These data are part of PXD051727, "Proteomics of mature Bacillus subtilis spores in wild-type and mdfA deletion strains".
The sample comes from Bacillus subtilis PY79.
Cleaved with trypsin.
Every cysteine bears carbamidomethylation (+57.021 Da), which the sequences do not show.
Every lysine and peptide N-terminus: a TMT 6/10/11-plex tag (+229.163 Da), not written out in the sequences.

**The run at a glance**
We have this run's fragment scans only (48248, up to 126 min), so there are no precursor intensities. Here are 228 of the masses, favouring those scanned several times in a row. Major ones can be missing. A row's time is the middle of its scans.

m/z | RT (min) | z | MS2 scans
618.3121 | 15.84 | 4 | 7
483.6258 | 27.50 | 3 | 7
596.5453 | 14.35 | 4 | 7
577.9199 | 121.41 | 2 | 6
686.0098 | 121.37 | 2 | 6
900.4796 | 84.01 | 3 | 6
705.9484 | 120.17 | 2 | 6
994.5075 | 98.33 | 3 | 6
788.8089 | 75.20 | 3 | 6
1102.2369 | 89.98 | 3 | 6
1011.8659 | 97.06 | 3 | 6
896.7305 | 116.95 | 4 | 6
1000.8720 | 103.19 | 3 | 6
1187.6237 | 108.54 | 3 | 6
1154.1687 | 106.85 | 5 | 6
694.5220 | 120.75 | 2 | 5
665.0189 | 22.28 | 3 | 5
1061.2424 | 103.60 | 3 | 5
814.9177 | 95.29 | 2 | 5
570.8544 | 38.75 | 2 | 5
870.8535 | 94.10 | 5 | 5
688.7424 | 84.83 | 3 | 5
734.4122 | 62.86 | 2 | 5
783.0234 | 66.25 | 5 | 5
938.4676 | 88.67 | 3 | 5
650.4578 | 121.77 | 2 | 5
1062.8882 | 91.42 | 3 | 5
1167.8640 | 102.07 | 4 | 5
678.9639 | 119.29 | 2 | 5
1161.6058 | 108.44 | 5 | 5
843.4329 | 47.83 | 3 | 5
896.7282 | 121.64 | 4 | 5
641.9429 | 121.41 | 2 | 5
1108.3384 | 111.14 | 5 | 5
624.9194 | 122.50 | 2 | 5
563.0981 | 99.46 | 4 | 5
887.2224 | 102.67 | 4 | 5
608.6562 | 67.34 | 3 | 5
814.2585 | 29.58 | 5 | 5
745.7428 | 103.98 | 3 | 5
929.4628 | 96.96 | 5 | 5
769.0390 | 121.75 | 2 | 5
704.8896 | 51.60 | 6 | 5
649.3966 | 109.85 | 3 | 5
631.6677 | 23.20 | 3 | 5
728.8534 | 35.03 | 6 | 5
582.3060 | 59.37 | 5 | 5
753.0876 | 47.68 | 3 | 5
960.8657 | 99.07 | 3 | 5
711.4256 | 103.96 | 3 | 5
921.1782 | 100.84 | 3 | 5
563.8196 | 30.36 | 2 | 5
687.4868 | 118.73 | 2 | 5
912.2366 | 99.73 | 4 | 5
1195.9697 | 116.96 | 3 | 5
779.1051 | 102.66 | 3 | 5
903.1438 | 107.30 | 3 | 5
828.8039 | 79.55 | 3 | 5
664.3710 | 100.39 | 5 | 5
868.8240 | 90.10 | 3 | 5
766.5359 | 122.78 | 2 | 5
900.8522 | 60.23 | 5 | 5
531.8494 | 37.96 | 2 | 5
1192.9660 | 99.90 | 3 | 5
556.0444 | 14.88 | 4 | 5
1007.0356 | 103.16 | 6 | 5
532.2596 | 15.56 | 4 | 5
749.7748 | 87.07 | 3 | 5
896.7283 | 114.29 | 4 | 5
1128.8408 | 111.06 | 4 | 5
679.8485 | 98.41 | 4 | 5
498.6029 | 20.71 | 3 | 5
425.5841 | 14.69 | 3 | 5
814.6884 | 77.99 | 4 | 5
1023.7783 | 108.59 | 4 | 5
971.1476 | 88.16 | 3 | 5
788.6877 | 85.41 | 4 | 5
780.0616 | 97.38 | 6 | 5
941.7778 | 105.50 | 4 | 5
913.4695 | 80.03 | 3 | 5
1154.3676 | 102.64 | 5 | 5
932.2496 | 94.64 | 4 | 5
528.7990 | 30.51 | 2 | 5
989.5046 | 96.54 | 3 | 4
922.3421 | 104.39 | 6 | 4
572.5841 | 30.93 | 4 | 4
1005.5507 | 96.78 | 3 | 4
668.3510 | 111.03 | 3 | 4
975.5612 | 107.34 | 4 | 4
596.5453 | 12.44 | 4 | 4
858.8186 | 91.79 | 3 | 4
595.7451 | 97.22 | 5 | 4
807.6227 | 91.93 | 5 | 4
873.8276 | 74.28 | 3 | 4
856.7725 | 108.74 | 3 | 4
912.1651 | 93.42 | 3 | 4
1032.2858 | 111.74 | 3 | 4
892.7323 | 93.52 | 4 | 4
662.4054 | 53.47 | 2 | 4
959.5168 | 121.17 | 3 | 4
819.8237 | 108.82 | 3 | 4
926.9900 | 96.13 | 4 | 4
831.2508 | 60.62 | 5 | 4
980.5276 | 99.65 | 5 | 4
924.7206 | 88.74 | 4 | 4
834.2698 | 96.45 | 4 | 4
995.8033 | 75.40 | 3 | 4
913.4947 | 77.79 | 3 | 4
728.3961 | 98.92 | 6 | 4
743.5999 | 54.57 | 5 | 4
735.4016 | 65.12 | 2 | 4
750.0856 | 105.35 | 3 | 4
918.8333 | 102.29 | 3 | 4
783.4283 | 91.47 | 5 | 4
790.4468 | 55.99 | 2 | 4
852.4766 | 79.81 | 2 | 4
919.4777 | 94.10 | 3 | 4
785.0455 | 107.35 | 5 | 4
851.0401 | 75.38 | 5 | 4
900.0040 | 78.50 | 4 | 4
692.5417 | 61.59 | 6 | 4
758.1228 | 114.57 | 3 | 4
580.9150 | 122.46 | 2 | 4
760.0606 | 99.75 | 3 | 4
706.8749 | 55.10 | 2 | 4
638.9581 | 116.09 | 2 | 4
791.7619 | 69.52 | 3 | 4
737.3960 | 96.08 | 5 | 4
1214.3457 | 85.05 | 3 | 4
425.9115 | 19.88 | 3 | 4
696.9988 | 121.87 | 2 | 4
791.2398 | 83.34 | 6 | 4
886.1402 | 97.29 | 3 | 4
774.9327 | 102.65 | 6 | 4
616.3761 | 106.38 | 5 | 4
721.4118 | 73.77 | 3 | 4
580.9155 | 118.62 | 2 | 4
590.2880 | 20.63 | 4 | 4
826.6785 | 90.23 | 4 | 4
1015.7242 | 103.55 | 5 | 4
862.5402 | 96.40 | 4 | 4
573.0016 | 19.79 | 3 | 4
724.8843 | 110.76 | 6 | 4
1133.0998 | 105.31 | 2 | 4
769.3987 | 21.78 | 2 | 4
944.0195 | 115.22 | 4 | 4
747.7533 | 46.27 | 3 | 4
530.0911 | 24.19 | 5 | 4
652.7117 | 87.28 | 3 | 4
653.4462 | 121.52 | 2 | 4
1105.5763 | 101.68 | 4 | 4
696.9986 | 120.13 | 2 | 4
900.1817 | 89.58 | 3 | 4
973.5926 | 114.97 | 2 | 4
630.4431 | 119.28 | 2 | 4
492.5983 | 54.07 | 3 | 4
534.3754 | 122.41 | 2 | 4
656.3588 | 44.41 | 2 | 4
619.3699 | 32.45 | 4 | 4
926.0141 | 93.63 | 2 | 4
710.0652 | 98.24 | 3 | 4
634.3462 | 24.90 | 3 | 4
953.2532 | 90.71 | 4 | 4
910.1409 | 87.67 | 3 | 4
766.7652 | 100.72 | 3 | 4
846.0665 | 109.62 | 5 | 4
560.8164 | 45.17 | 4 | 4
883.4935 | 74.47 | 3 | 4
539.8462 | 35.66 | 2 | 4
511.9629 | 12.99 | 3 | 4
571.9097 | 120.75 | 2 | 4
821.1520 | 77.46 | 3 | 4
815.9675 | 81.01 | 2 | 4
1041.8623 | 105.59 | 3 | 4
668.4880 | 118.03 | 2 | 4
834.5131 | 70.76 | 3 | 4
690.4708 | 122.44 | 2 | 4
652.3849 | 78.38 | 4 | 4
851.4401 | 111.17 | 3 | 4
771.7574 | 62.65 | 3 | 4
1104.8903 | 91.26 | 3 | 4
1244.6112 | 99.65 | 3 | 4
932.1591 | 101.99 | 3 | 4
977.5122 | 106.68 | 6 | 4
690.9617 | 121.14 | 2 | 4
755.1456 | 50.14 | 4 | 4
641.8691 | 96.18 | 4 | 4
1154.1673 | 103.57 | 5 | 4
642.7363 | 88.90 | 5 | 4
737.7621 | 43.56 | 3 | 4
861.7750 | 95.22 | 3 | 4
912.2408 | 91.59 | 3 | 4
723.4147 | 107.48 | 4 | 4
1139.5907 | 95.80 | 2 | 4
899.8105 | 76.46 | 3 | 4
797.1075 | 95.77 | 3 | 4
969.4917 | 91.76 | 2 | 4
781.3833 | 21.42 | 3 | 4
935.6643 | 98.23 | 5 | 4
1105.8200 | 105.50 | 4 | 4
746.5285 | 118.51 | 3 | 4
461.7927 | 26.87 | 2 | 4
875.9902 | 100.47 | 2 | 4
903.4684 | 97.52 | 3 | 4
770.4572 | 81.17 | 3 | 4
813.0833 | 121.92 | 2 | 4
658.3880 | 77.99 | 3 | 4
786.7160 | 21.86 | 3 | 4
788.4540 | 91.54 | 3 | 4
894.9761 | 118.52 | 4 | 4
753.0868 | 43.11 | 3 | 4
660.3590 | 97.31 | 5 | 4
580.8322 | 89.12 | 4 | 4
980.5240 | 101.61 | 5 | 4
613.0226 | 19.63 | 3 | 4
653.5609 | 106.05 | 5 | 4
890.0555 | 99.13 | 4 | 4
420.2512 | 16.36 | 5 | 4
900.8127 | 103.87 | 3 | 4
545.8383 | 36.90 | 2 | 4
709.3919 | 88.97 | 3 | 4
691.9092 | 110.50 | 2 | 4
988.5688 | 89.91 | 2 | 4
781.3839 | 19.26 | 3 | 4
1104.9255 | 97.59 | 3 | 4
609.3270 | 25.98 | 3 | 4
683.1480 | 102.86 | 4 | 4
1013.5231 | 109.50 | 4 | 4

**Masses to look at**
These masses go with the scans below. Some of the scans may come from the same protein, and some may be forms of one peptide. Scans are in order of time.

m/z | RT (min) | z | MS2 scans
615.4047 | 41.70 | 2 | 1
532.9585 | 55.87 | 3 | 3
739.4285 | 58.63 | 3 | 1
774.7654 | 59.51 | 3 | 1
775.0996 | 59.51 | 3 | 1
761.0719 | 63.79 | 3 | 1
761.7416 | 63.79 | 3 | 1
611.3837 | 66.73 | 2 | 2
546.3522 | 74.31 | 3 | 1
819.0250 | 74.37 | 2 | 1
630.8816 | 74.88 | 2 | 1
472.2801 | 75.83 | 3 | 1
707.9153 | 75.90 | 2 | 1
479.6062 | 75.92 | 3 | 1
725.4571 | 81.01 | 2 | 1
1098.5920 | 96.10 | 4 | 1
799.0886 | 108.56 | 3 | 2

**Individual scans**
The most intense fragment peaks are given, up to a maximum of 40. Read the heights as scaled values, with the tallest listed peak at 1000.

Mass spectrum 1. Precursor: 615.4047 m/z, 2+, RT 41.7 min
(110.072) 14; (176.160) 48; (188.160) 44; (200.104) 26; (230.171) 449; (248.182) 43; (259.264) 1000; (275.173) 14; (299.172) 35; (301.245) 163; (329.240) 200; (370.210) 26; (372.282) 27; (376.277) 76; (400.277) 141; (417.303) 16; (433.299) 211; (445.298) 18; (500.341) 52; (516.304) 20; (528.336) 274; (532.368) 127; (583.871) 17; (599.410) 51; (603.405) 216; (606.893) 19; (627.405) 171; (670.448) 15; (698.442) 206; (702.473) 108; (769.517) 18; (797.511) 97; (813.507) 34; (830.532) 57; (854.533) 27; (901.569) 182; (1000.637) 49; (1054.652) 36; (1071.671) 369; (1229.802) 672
Fragment ions:
- 1229.802: precursor
- 230.171: cleaved tag
- 528.336: b3
- 603.405: y4
- 433.299: y2
- 698.442: b5
- 329.240: b1
- 901.569: y7
- 627.405: b4
- 301.245: a1
- 400.277: b2
- 532.368: y3
- 702.473: y5
- 797.511: b6
- 376.277: y1
- 830.532: y6
- 500.341: a3
- 599.410: a4
- 299.172: int. AQV
- 813.507: y6-17
- 854.533: b7
- 372.282: a2
- 370.210: int. AQVA
- 200.104: int. AQ
- 606.893: precursor-17^2
- 769.517: a6
- 670.448: a5
Match: VAQVAVGK, probability 99%
From: UDP-glucose 4-epimerase (galE, P55180)

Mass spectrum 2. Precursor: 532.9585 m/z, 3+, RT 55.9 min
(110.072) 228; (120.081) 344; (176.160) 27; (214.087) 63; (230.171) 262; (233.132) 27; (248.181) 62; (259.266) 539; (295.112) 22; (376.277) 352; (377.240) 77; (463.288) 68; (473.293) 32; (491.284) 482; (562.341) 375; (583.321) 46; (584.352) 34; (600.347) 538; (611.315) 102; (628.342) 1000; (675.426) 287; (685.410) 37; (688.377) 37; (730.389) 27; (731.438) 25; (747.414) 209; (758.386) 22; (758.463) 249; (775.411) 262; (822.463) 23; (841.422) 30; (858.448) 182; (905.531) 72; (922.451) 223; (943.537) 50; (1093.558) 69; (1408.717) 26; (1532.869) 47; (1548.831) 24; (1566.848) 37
Fragment ions:
- 628.342: b3
- 600.347: a3
- 491.284: b2
- 562.341: y3
- 376.277: y1
- 120.081: imm. F
- 675.426: y4
- 230.171: cleaved tag
- 775.411: b4
- 758.463: y5-64
- 110.072: imm. H
- 922.451: b5
- 747.414: a4
- 858.448: b5-64
- 611.315: b3-17
- 377.240: b1
- 905.531: y6-64
- 463.288: a2
- 473.293: y2-18
- 822.463: y5
- 295.112: int. FM[Oxidation]
- 758.386: b4-17
Match: FNHFM[Oxidation]LADK, probability 99%
From: Uncharacterized protein YozF (yozF, O31832)

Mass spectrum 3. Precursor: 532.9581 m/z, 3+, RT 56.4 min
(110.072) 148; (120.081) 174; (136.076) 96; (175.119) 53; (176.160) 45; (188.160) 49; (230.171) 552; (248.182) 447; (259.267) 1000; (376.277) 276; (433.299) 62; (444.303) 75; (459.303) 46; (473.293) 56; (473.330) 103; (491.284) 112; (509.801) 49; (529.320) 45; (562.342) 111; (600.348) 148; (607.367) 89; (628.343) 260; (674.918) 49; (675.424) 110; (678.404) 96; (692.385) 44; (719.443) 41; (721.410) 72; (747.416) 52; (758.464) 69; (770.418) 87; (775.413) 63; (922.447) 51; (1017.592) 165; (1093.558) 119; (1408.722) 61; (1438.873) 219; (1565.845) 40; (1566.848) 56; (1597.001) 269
Same precursor as scan 2. Shared peaks include scan 2's b2, b3, b4, b5, y1, y3 and y4.
Fragment ions:
- 230.171: cleaved tag
- 376.277: y1
- 628.343: b3
- 120.081: imm. F
- 110.072: imm. H
- 600.348: a3
- 491.284: b2
- 562.342: y3
- 675.424: y4
- 758.464: y5-64
- 775.413: b4
- 473.293: y2-18
- 747.416: a4
- 922.447: b5
Match: FNHFM[Oxidation]LADK, probability 99%
From: Uncharacterized protein YozF (yozF, O31832)

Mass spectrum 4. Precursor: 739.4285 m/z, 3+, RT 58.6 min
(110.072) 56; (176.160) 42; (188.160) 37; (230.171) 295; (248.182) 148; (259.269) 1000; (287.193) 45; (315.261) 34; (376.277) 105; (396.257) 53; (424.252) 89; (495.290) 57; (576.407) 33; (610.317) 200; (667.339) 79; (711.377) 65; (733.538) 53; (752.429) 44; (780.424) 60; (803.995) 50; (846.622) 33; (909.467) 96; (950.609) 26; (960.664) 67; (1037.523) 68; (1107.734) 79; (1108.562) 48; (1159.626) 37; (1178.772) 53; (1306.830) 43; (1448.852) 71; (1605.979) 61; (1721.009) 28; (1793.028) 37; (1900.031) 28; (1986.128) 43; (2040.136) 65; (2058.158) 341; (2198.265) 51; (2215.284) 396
Fragment ions:
- 2215.284: precursor
- 230.171: cleaved tag
- 610.317: b4
- 376.277: y1
- 909.467: b7
- 424.252: b2
- 1107.734: y5
- 667.339: b5
- 1037.523: b8
- 960.664: y4
- 1605.979: y10
- 780.424: b6
- 495.290: b3
- 110.072: imm. H
- 733.538: y2
- 396.257: a2
- 1178.772: y6
- 1108.562: b9
- 287.193: b1
- 752.429: a6
- 1306.830: y7
- 846.622: y3
- 1721.009: y11
Match: GHAN[Deamidated]GLEQAFNLKK selected as M+1, probability 90%
From: Sporulation-specific N-acetylmuramoyl-L-alanine amidase (cwlC, Q06320)

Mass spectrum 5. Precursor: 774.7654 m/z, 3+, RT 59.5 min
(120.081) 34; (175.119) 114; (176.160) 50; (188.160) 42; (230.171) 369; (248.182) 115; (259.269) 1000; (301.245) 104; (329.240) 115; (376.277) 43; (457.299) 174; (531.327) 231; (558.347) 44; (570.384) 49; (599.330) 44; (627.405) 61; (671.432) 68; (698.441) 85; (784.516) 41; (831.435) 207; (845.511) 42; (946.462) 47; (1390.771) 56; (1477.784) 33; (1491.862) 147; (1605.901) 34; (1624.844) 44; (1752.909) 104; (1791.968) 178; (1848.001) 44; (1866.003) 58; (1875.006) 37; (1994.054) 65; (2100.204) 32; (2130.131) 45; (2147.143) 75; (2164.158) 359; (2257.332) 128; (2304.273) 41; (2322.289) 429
Fragment ions:
- 2322.289: precursor
- 230.171: cleaved tag
- 531.327: y5
- 831.435: y8
- 1791.968: b13
- 457.299: b2
- 1491.862: b10
- 329.240: b1
- 175.119: y1
- 301.245: a1
- 1752.909: y15
- 698.441: b5
- 1994.054: y17
- 627.405: b4
- 1866.003: y16
- 570.384: b3
- 946.462: y9
- 1624.844: y13
- 1848.001: y16-18
- 845.511: b6
- 1875.006: b14-18
- 120.081: imm. F
- 1605.901: b11
- 1477.784: y12
Match: VQIGAFSSKDNADTLAAR, probability 99%
From: Sporulation-specific N-acetylmuramoyl-L-alanine amidase (cwlC, Q06320)

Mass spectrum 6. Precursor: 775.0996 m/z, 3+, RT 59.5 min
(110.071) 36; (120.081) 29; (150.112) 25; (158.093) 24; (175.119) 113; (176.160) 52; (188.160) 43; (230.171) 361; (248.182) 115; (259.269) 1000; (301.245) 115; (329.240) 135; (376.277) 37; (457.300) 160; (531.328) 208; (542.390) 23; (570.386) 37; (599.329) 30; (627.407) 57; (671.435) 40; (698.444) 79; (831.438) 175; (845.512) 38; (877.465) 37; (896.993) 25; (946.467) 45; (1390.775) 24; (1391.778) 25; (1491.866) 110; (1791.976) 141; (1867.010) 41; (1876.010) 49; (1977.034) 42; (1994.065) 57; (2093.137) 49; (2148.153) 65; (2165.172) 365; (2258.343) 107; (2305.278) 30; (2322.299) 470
Fragment ions:
- 2322.299: precursor
- 230.171: cleaved tag
- 531.328: y5
- 831.438: y8
- 457.300: b2
- 1791.976: b13
- 329.240: b1
- 301.245: a1
- 175.119: y1
- 1491.866: b10
- 698.444: b5
- 627.407: b4
- 1994.065: y17
- 1876.010: b14-17
- 946.467: y9
- 1977.034: y17-17
- 845.512: b6
- 570.386: b3
- 120.081: imm. F
- 158.093: y1-17
- 542.390: a3
Match: VQIGAFSSKDNADTLAAR selected as M+1, probability 99%
From: Sporulation-specific N-acetylmuramoyl-L-alanine amidase (cwlC, Q06320)

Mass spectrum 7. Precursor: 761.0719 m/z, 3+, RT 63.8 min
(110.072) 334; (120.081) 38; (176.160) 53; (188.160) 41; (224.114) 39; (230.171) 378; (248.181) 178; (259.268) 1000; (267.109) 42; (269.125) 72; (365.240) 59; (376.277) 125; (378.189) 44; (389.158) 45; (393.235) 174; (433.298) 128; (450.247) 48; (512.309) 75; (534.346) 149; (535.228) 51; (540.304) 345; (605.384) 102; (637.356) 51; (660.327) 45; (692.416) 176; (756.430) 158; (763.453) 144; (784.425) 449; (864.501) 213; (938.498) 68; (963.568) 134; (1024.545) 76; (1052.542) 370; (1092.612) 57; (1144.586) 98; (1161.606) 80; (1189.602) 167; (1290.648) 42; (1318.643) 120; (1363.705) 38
Fragment ions:
- 784.425: b4
- 230.171: cleaved tag
- 1052.542: b7
- 540.304: b2
- 110.072: imm. H
- 864.501: y7
- 692.416: y5
- 393.235: b1
- 1189.602: b8
- 756.430: a4
- 534.346: y3
- 763.453: y6
- 963.568: y8
- 433.298: y2
- 376.277: y1
- 1318.643: b9
- 605.384: y4
- 1161.606: a8
- 1024.545: a7
- 512.309: a2
- 269.125: int. PGN
- 938.498: b6
- 365.240: a1
- 1092.612: y9
- 637.356: b3
- 535.228: int. PGNHE
- 1290.648: a9
- 267.109: int. HE
- 120.081: imm. F
Match: YFPFPGNHEVTASATGK, probability 99%
From: Sucrose-6-phosphate hydrolase (sacA, P07819)

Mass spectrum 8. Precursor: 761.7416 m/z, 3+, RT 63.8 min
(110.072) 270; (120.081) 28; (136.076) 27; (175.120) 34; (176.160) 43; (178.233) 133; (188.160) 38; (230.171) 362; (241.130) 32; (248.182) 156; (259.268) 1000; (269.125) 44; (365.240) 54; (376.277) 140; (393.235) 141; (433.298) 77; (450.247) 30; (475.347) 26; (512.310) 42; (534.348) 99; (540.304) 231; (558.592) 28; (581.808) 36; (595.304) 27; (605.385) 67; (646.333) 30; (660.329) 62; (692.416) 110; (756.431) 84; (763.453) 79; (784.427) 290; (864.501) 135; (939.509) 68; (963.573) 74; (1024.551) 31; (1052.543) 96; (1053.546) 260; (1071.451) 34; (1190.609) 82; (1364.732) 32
Fragment ions:
- 230.171: cleaved tag
- 784.427: b4
- 110.072: imm. H
- 1053.546: b7 13C
- 540.304: b2
- 393.235: b1
- 376.277: y1
- 864.501: y7
- 692.416: y5
- 534.348: y3
- 1052.543: b7
- 756.431: a4
- 763.453: y6
- 433.298: y2
- 963.573: y8
- 605.385: y4
- 365.240: a1
- 269.125: int. PGN
- 512.310: a2
- 1024.551: a7
- 120.081: imm. F
- 595.304: b8^2
- 136.076: imm. Y
Match: YFPFPGNHEVTASATGK selected as M+2, probability 99%
From: Sucrose-6-phosphate hydrolase (sacA, P07819)

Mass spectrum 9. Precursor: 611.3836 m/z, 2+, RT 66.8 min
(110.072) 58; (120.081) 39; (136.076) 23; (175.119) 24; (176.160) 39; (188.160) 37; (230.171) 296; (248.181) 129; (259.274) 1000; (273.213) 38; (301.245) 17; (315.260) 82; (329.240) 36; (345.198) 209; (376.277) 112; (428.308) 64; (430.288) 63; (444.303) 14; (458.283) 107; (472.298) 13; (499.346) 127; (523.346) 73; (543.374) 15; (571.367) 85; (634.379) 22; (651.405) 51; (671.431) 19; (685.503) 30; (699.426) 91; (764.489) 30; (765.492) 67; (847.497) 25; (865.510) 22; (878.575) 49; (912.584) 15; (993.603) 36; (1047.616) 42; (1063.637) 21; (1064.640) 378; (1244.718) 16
Fragment ions:
- 230.171: cleaved tag
- 376.277: y1
- 458.283: b2
- 699.426: b5
- 571.367: b3
- 523.346: y2
- 430.288: a2
- 651.405: y4
- 120.081: imm. F
- 329.240: b1
- 764.489: y5
- 634.379: y4-17
- 671.431: a5
- 301.245: a1
- 543.374: a3
Match: VQ[Deamidated]IGAFK, probability 99%
From: Sporulation-specific N-acetylmuramoyl-L-alanine amidase (cwlC, Q06320)

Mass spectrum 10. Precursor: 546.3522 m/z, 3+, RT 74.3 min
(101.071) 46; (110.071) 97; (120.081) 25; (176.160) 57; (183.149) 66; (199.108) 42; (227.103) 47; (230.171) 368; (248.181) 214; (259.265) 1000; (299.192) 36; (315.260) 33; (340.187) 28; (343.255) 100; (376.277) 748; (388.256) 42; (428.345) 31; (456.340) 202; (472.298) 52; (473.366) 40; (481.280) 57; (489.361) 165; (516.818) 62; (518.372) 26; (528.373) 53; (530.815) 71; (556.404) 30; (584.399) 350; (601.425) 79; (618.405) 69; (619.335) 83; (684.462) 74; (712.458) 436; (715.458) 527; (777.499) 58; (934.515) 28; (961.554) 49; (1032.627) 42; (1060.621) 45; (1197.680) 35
Fragment ions:
- 376.277: y1
- 715.458: y4
- 712.458: b4
- 230.171: cleaved tag
- 584.399: b3
- 456.340: b2
- 489.361: y2
- 343.255: b1
- 684.462: a4
- 618.405: y3
- 227.103: int. PE
- 101.071: imm. Q
- 199.108: int. PE-28
- 315.260: a1
- 428.345: a2
- 556.404: a3
- 340.187: int. LPE
Match: LIQQPLPELK, probability 99%
From: Sucrose-6-phosphate hydrolase (sacA, P07819)

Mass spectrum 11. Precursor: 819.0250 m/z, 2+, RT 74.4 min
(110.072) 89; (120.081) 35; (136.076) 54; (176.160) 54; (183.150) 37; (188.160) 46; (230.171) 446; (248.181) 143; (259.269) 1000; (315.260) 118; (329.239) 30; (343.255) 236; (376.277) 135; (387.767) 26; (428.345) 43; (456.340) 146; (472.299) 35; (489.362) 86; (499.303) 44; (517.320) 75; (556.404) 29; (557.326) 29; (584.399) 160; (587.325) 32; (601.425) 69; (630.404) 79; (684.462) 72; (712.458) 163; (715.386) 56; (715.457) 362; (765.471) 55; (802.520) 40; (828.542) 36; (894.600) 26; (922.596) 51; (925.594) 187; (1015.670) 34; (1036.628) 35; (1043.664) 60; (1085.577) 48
The same neutral mass as scan 10, in a different charge state and at about the same time. Recurring here: that scan's b1, b2, b3, b4, y1, y2 and y4.
Fragment ions:
- 230.171: cleaved tag
- 715.457: y4
- 343.255: b1
- 925.594: y6
- 712.458: b4
- 584.399: b3
- 456.340: b2
- 376.277: y1
- 315.260: a1
- 489.362: y2
- 684.462: a4
- 922.596: b6
- 428.345: a2
- 828.542: y5
- 1036.628: y7-17
- 556.404: a3
- 894.600: a6
Match: LIQQPLPELK, probability 99%
From: Sucrose-6-phosphate hydrolase (sacA, P07819)

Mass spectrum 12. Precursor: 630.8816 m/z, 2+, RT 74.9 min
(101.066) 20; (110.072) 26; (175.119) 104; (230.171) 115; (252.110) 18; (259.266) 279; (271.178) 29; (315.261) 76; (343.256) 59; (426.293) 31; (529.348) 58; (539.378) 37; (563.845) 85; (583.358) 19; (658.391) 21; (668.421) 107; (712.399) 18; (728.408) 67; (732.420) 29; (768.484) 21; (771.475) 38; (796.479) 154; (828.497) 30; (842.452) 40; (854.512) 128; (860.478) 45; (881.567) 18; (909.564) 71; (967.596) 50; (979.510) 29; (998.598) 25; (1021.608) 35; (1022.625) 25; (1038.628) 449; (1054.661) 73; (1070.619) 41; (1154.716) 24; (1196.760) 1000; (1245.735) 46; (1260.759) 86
Fragment ions:
- 796.479: b5-64
- 854.512: y7-64
- 230.171: cleaved tag
- 668.421: b4-64
- 175.119: y1
- 1260.759: precursor
- 315.261: a1
- 909.564: b6-64
- 343.256: b1
- 529.348: y4
- 860.478: b5
- 771.475: y6
- 539.378: b3-64
- 426.293: b2-64
- 732.420: b4
- 271.178: y2-17
- 658.391: y5
Match: LM[Oxidation]LEQILR, probability 90%
From: UDP-glucose 4-epimerase (galE, P55180)

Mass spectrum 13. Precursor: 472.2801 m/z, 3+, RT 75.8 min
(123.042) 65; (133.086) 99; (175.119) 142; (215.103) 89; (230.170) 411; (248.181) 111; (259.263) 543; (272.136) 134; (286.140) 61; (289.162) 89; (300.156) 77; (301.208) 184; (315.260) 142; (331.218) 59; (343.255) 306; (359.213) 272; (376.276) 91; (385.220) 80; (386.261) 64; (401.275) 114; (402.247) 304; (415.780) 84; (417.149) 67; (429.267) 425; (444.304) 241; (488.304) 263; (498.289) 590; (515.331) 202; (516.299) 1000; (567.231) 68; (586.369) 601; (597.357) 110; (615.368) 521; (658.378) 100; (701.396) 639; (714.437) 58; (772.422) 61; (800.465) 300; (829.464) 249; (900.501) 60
Fragment ions:
- 516.299: b3
- 701.396: y6
- 586.369: y5
- 498.289: b3-18
- 615.368: b4
- 429.267: b2
- 230.170: cleaved tag
- 402.247: y3
- 800.465: y7
- 488.304: a3
- 829.464: b6
- 515.331: y4
- 301.208: b1
- 175.119: y1
- 272.136: y2-17
- 401.275: a2
- 597.357: b4-18
- 215.103: int. VD
- 289.162: y2
- 385.220: y3-17
- 300.156: int. DAL
- 286.140: int. VDA
- 900.501: b7
- 714.437: b5
Match: AQSVVDALLNR, probability 99%
From: Uncharacterized protein YtfP (ytfP, Q795R8)

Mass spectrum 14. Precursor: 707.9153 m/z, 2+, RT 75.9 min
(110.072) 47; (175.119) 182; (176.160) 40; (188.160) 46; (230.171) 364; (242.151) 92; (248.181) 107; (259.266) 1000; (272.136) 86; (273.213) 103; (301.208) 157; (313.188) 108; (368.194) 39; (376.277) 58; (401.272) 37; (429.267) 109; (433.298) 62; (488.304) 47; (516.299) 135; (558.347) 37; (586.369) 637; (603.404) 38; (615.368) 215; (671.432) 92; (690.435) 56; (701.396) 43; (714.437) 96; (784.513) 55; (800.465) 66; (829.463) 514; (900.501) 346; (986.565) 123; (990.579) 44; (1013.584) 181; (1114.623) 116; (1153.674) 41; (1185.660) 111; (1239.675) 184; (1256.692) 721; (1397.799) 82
Same neutral mass as scan 13, in a different charge state and at about the same time. Recurring here: scan 13's b4, b5, b6, b7, y1, y5, y6 and y7.
Fragment ions:
- 586.369: y5
- 829.463: b6
- 230.171: cleaved tag
- 900.501: b7
- 615.368: b4
- 175.119: y1
- 1013.584: b8
- 301.208: b1
- 516.299: b3
- 986.565: y9
- 1114.623: y10
- 429.267: b2
- 273.213: a1
- 714.437: b5
- 272.136: y2-17
- 800.465: y7
- 488.304: a3
- 701.396: y6
- 401.272: a2
Match: AQSVVDALLNR, probability 99%
From: Uncharacterized protein YtfP (ytfP, Q795R8)

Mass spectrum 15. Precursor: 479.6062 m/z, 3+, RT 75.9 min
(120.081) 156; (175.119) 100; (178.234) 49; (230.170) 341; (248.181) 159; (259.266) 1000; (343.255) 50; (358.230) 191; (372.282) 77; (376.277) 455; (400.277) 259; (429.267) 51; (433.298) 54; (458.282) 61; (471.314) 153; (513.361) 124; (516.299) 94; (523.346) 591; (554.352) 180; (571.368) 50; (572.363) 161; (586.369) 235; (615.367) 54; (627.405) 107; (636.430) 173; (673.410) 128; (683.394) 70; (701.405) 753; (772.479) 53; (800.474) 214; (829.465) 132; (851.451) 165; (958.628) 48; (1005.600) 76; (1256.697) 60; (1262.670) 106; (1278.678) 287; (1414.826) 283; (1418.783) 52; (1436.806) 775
Fragment ions:
- 1436.806: precursor
- 230.170: cleaved tag
- 586.369: y5
- 851.451: b6
- 175.119: y1
- 516.299: b3
- 615.367: b4
- 429.267: b2
Match: AQSVVDALLNR + a sodium ion in place of a proton (+21.982 Da) (site open), probability 40%; other, probability 60%
From: Uncharacterized protein YtfP (ytfP, Q795R8), if the peptide is right

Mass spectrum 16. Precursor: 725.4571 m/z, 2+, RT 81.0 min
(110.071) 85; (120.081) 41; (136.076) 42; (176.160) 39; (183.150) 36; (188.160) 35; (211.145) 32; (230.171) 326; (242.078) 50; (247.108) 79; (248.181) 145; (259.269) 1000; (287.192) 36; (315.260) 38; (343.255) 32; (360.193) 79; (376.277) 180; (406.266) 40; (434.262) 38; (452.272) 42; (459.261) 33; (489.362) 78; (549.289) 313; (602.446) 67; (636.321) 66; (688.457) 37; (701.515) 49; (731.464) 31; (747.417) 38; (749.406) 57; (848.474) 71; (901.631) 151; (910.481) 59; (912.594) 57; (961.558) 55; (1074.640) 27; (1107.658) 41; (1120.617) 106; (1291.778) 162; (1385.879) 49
Fragment ions:
- 230.171: cleaved tag
- 549.289: b3
- 376.277: y1
- 901.631: y6
- 489.362: y2
- 848.474: b6
- 602.446: y3
- 636.321: b4
- 749.406: b5
- 961.558: b7
- 701.515: y4
- 120.081: imm. F
- 406.266: a2
- 434.262: b2
- 287.192: b1
- 1074.640: b8
Match: GFDSIVLLK, probability 99%
From: Sporulation-specific N-acetylmuramoyl-L-alanine amidase (cwlC, Q06320)

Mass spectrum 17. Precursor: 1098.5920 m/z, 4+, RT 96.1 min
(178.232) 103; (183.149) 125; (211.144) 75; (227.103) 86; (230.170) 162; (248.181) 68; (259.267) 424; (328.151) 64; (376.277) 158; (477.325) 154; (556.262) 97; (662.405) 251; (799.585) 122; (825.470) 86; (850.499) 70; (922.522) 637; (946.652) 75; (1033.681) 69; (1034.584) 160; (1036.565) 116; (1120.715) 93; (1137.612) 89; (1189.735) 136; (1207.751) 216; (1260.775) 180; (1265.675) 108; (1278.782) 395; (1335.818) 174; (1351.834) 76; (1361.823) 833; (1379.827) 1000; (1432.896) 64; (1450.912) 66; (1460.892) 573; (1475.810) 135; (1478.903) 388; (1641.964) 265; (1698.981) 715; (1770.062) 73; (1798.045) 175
Fragment ions:
- 1379.827: b9
- 1361.823: b9-18
- 1698.981: b12
- 922.522: y6
- 1460.892: b10-18
- 1278.782: b8
- 1478.903: b10
- 1641.964: b11
- 662.405: y4
- 1207.751: b7
- 1260.775: b8-18
- 1798.045: b13
- 230.170: cleaved tag
- 376.277: y1
- 477.325: y2
- 1189.735: b7-18
- 1475.810: y12
- 183.149: int. PI-28
- 799.585: b3
- 1036.565: y7
- 1265.675: y10
- 556.262: int. PITED
- 1120.715: b6
- 1137.612: y8
- 227.103: int. PE
- 825.470: y5
- 1351.834: a9
- 211.144: int. PI
- 946.652: b4
- 1770.062: a13
- 1033.681: b5
- 1450.912: a10
- 328.151: int. PET
Match: KIVFSSSATVYGVPETSPITEDFPLGATNPYGQTK selected as M+2, probability 99%
From: UDP-glucose 4-epimerase (galE, P55180)

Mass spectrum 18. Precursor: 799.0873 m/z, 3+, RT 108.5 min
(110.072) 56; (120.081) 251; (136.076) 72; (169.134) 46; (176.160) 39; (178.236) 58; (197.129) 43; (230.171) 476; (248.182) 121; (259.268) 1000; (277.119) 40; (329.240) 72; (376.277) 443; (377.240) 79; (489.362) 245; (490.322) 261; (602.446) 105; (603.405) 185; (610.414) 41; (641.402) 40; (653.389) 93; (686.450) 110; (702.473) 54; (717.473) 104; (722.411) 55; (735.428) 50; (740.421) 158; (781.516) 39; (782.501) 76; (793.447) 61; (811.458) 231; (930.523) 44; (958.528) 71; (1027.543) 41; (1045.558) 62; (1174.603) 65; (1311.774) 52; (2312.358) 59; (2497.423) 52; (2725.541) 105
Fragment ions:
- 230.171: cleaved tag
- 376.277: y1
- 490.322: b2
- 120.081: imm. F
- 489.362: y2
- 811.458: b5
- 740.421: b4
- 602.446: y3
- 717.473: y4
- 653.389: b3
- 377.240: b1
- 136.076: imm. Y
- 958.528: b6
- 1174.603: b8
- 1045.558: b7
- 793.447: b5-18
- 722.411: b4-18
- 1027.543: b7-18
- 277.119: int. EF
Match: FLYSAFSEFNNEDIIK, probability 99%
From: Uncharacterized protein YtfP (ytfP, Q795R8)

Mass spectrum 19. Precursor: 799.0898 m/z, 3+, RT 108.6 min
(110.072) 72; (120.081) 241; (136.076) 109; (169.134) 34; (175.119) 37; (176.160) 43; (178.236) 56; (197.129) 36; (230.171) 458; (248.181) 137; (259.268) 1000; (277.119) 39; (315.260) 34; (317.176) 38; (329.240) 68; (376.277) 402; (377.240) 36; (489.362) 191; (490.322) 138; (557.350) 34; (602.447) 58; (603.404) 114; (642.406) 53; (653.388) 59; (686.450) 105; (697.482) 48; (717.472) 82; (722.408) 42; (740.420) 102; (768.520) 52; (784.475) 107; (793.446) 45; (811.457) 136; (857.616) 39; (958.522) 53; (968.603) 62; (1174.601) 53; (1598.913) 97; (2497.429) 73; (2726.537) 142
The same precursor as scan 18 and at about the same time. The peaks in common include scan 18's b4, b5, b6, b8, y1, y2, y3 and y4.
Fragment ions:
- 230.171: cleaved tag
- 376.277: y1
- 120.081: imm. F
- 489.362: y2
- 490.322: b2
- 811.457: b5
- 136.076: imm. Y
- 740.420: b4
- 717.472: y4
- 653.388: b3
- 602.447: y3
- 1174.601: b8
- 958.522: b6
- 793.446: b5-18
- 722.408: b4-18
- 377.240: b1
Match: FLYSAFSEFNNEDIIK, probability 99%
From: Uncharacterized protein YtfP (ytfP, Q795R8)

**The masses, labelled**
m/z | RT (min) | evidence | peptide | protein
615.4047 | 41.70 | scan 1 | VAQVAVGK | galE
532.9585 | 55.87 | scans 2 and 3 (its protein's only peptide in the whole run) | FNHFM[Oxidation]LADK | yozF (rests on one peptide)
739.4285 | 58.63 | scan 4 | GHAN[Deamidated]GLEQAFNLKK selected as M+1 | cwlC
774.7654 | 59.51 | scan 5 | VQIGAFSSKDNADTLAAR | cwlC
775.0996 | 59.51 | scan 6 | VQIGAFSSKDNADTLAAR selected as M+1 | cwlC
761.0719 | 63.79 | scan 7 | YFPFPGNHEVTASATGK | sacA
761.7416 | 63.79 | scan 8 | YFPFPGNHEVTASATGK selected as M+2 | sacA
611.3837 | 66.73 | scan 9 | VQ[Deamidated]IGAFK | cwlC
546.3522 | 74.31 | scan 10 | LIQQPLPELK | sacA
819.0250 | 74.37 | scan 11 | LIQQPLPELK | sacA
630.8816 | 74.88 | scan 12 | LM[Oxidation]LEQILR | galE
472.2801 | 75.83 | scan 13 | AQSVVDALLNR | ytfP
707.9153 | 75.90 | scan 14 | AQSVVDALLNR | ytfP
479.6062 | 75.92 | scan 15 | AQSVVDALLNR with a sodium ion in place of a proton (+21.982 Da); the site is not settled (only a guess) | ytfP, if the peptide is right
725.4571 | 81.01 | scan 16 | GFDSIVLLK | cwlC
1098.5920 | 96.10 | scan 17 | KIVFSSSATVYGVPETSPITEDFPLGATNPYGQTK selected as M+2 | galE
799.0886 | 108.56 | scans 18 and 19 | FLYSAFSEFNNEDIIK | ytfP

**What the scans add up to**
- Scans 1, 12 and 17: 3 peptides of UDP-glucose 4-epimerase (galE, P55180). These scans cover residues 118-160 and 203-210 of its 339 residues.
- Scans 4, 5, 6, 9 and 16: 4 peptides of Sporulation-specific N-acetylmuramoyl-L-alanine amidase (cwlC, Q06320). These scans cover residues 166-179, 188-194, 210-218 and 224-241 of its 255 residues.
- Scans 7, 8, 10 and 11: 2 peptides of Sucrose-6-phosphate hydrolase (sacA, P07819). These scans cover residues 334-343 and 452-468 of its 479 residues.
- Scans 13, 14, 18 and 19: 2 peptides of Uncharacterized protein YtfP (ytfP, Q795R8). These scans cover residues 71-86 and 110-120 of its 420 residues. Scan 15 may belong here too.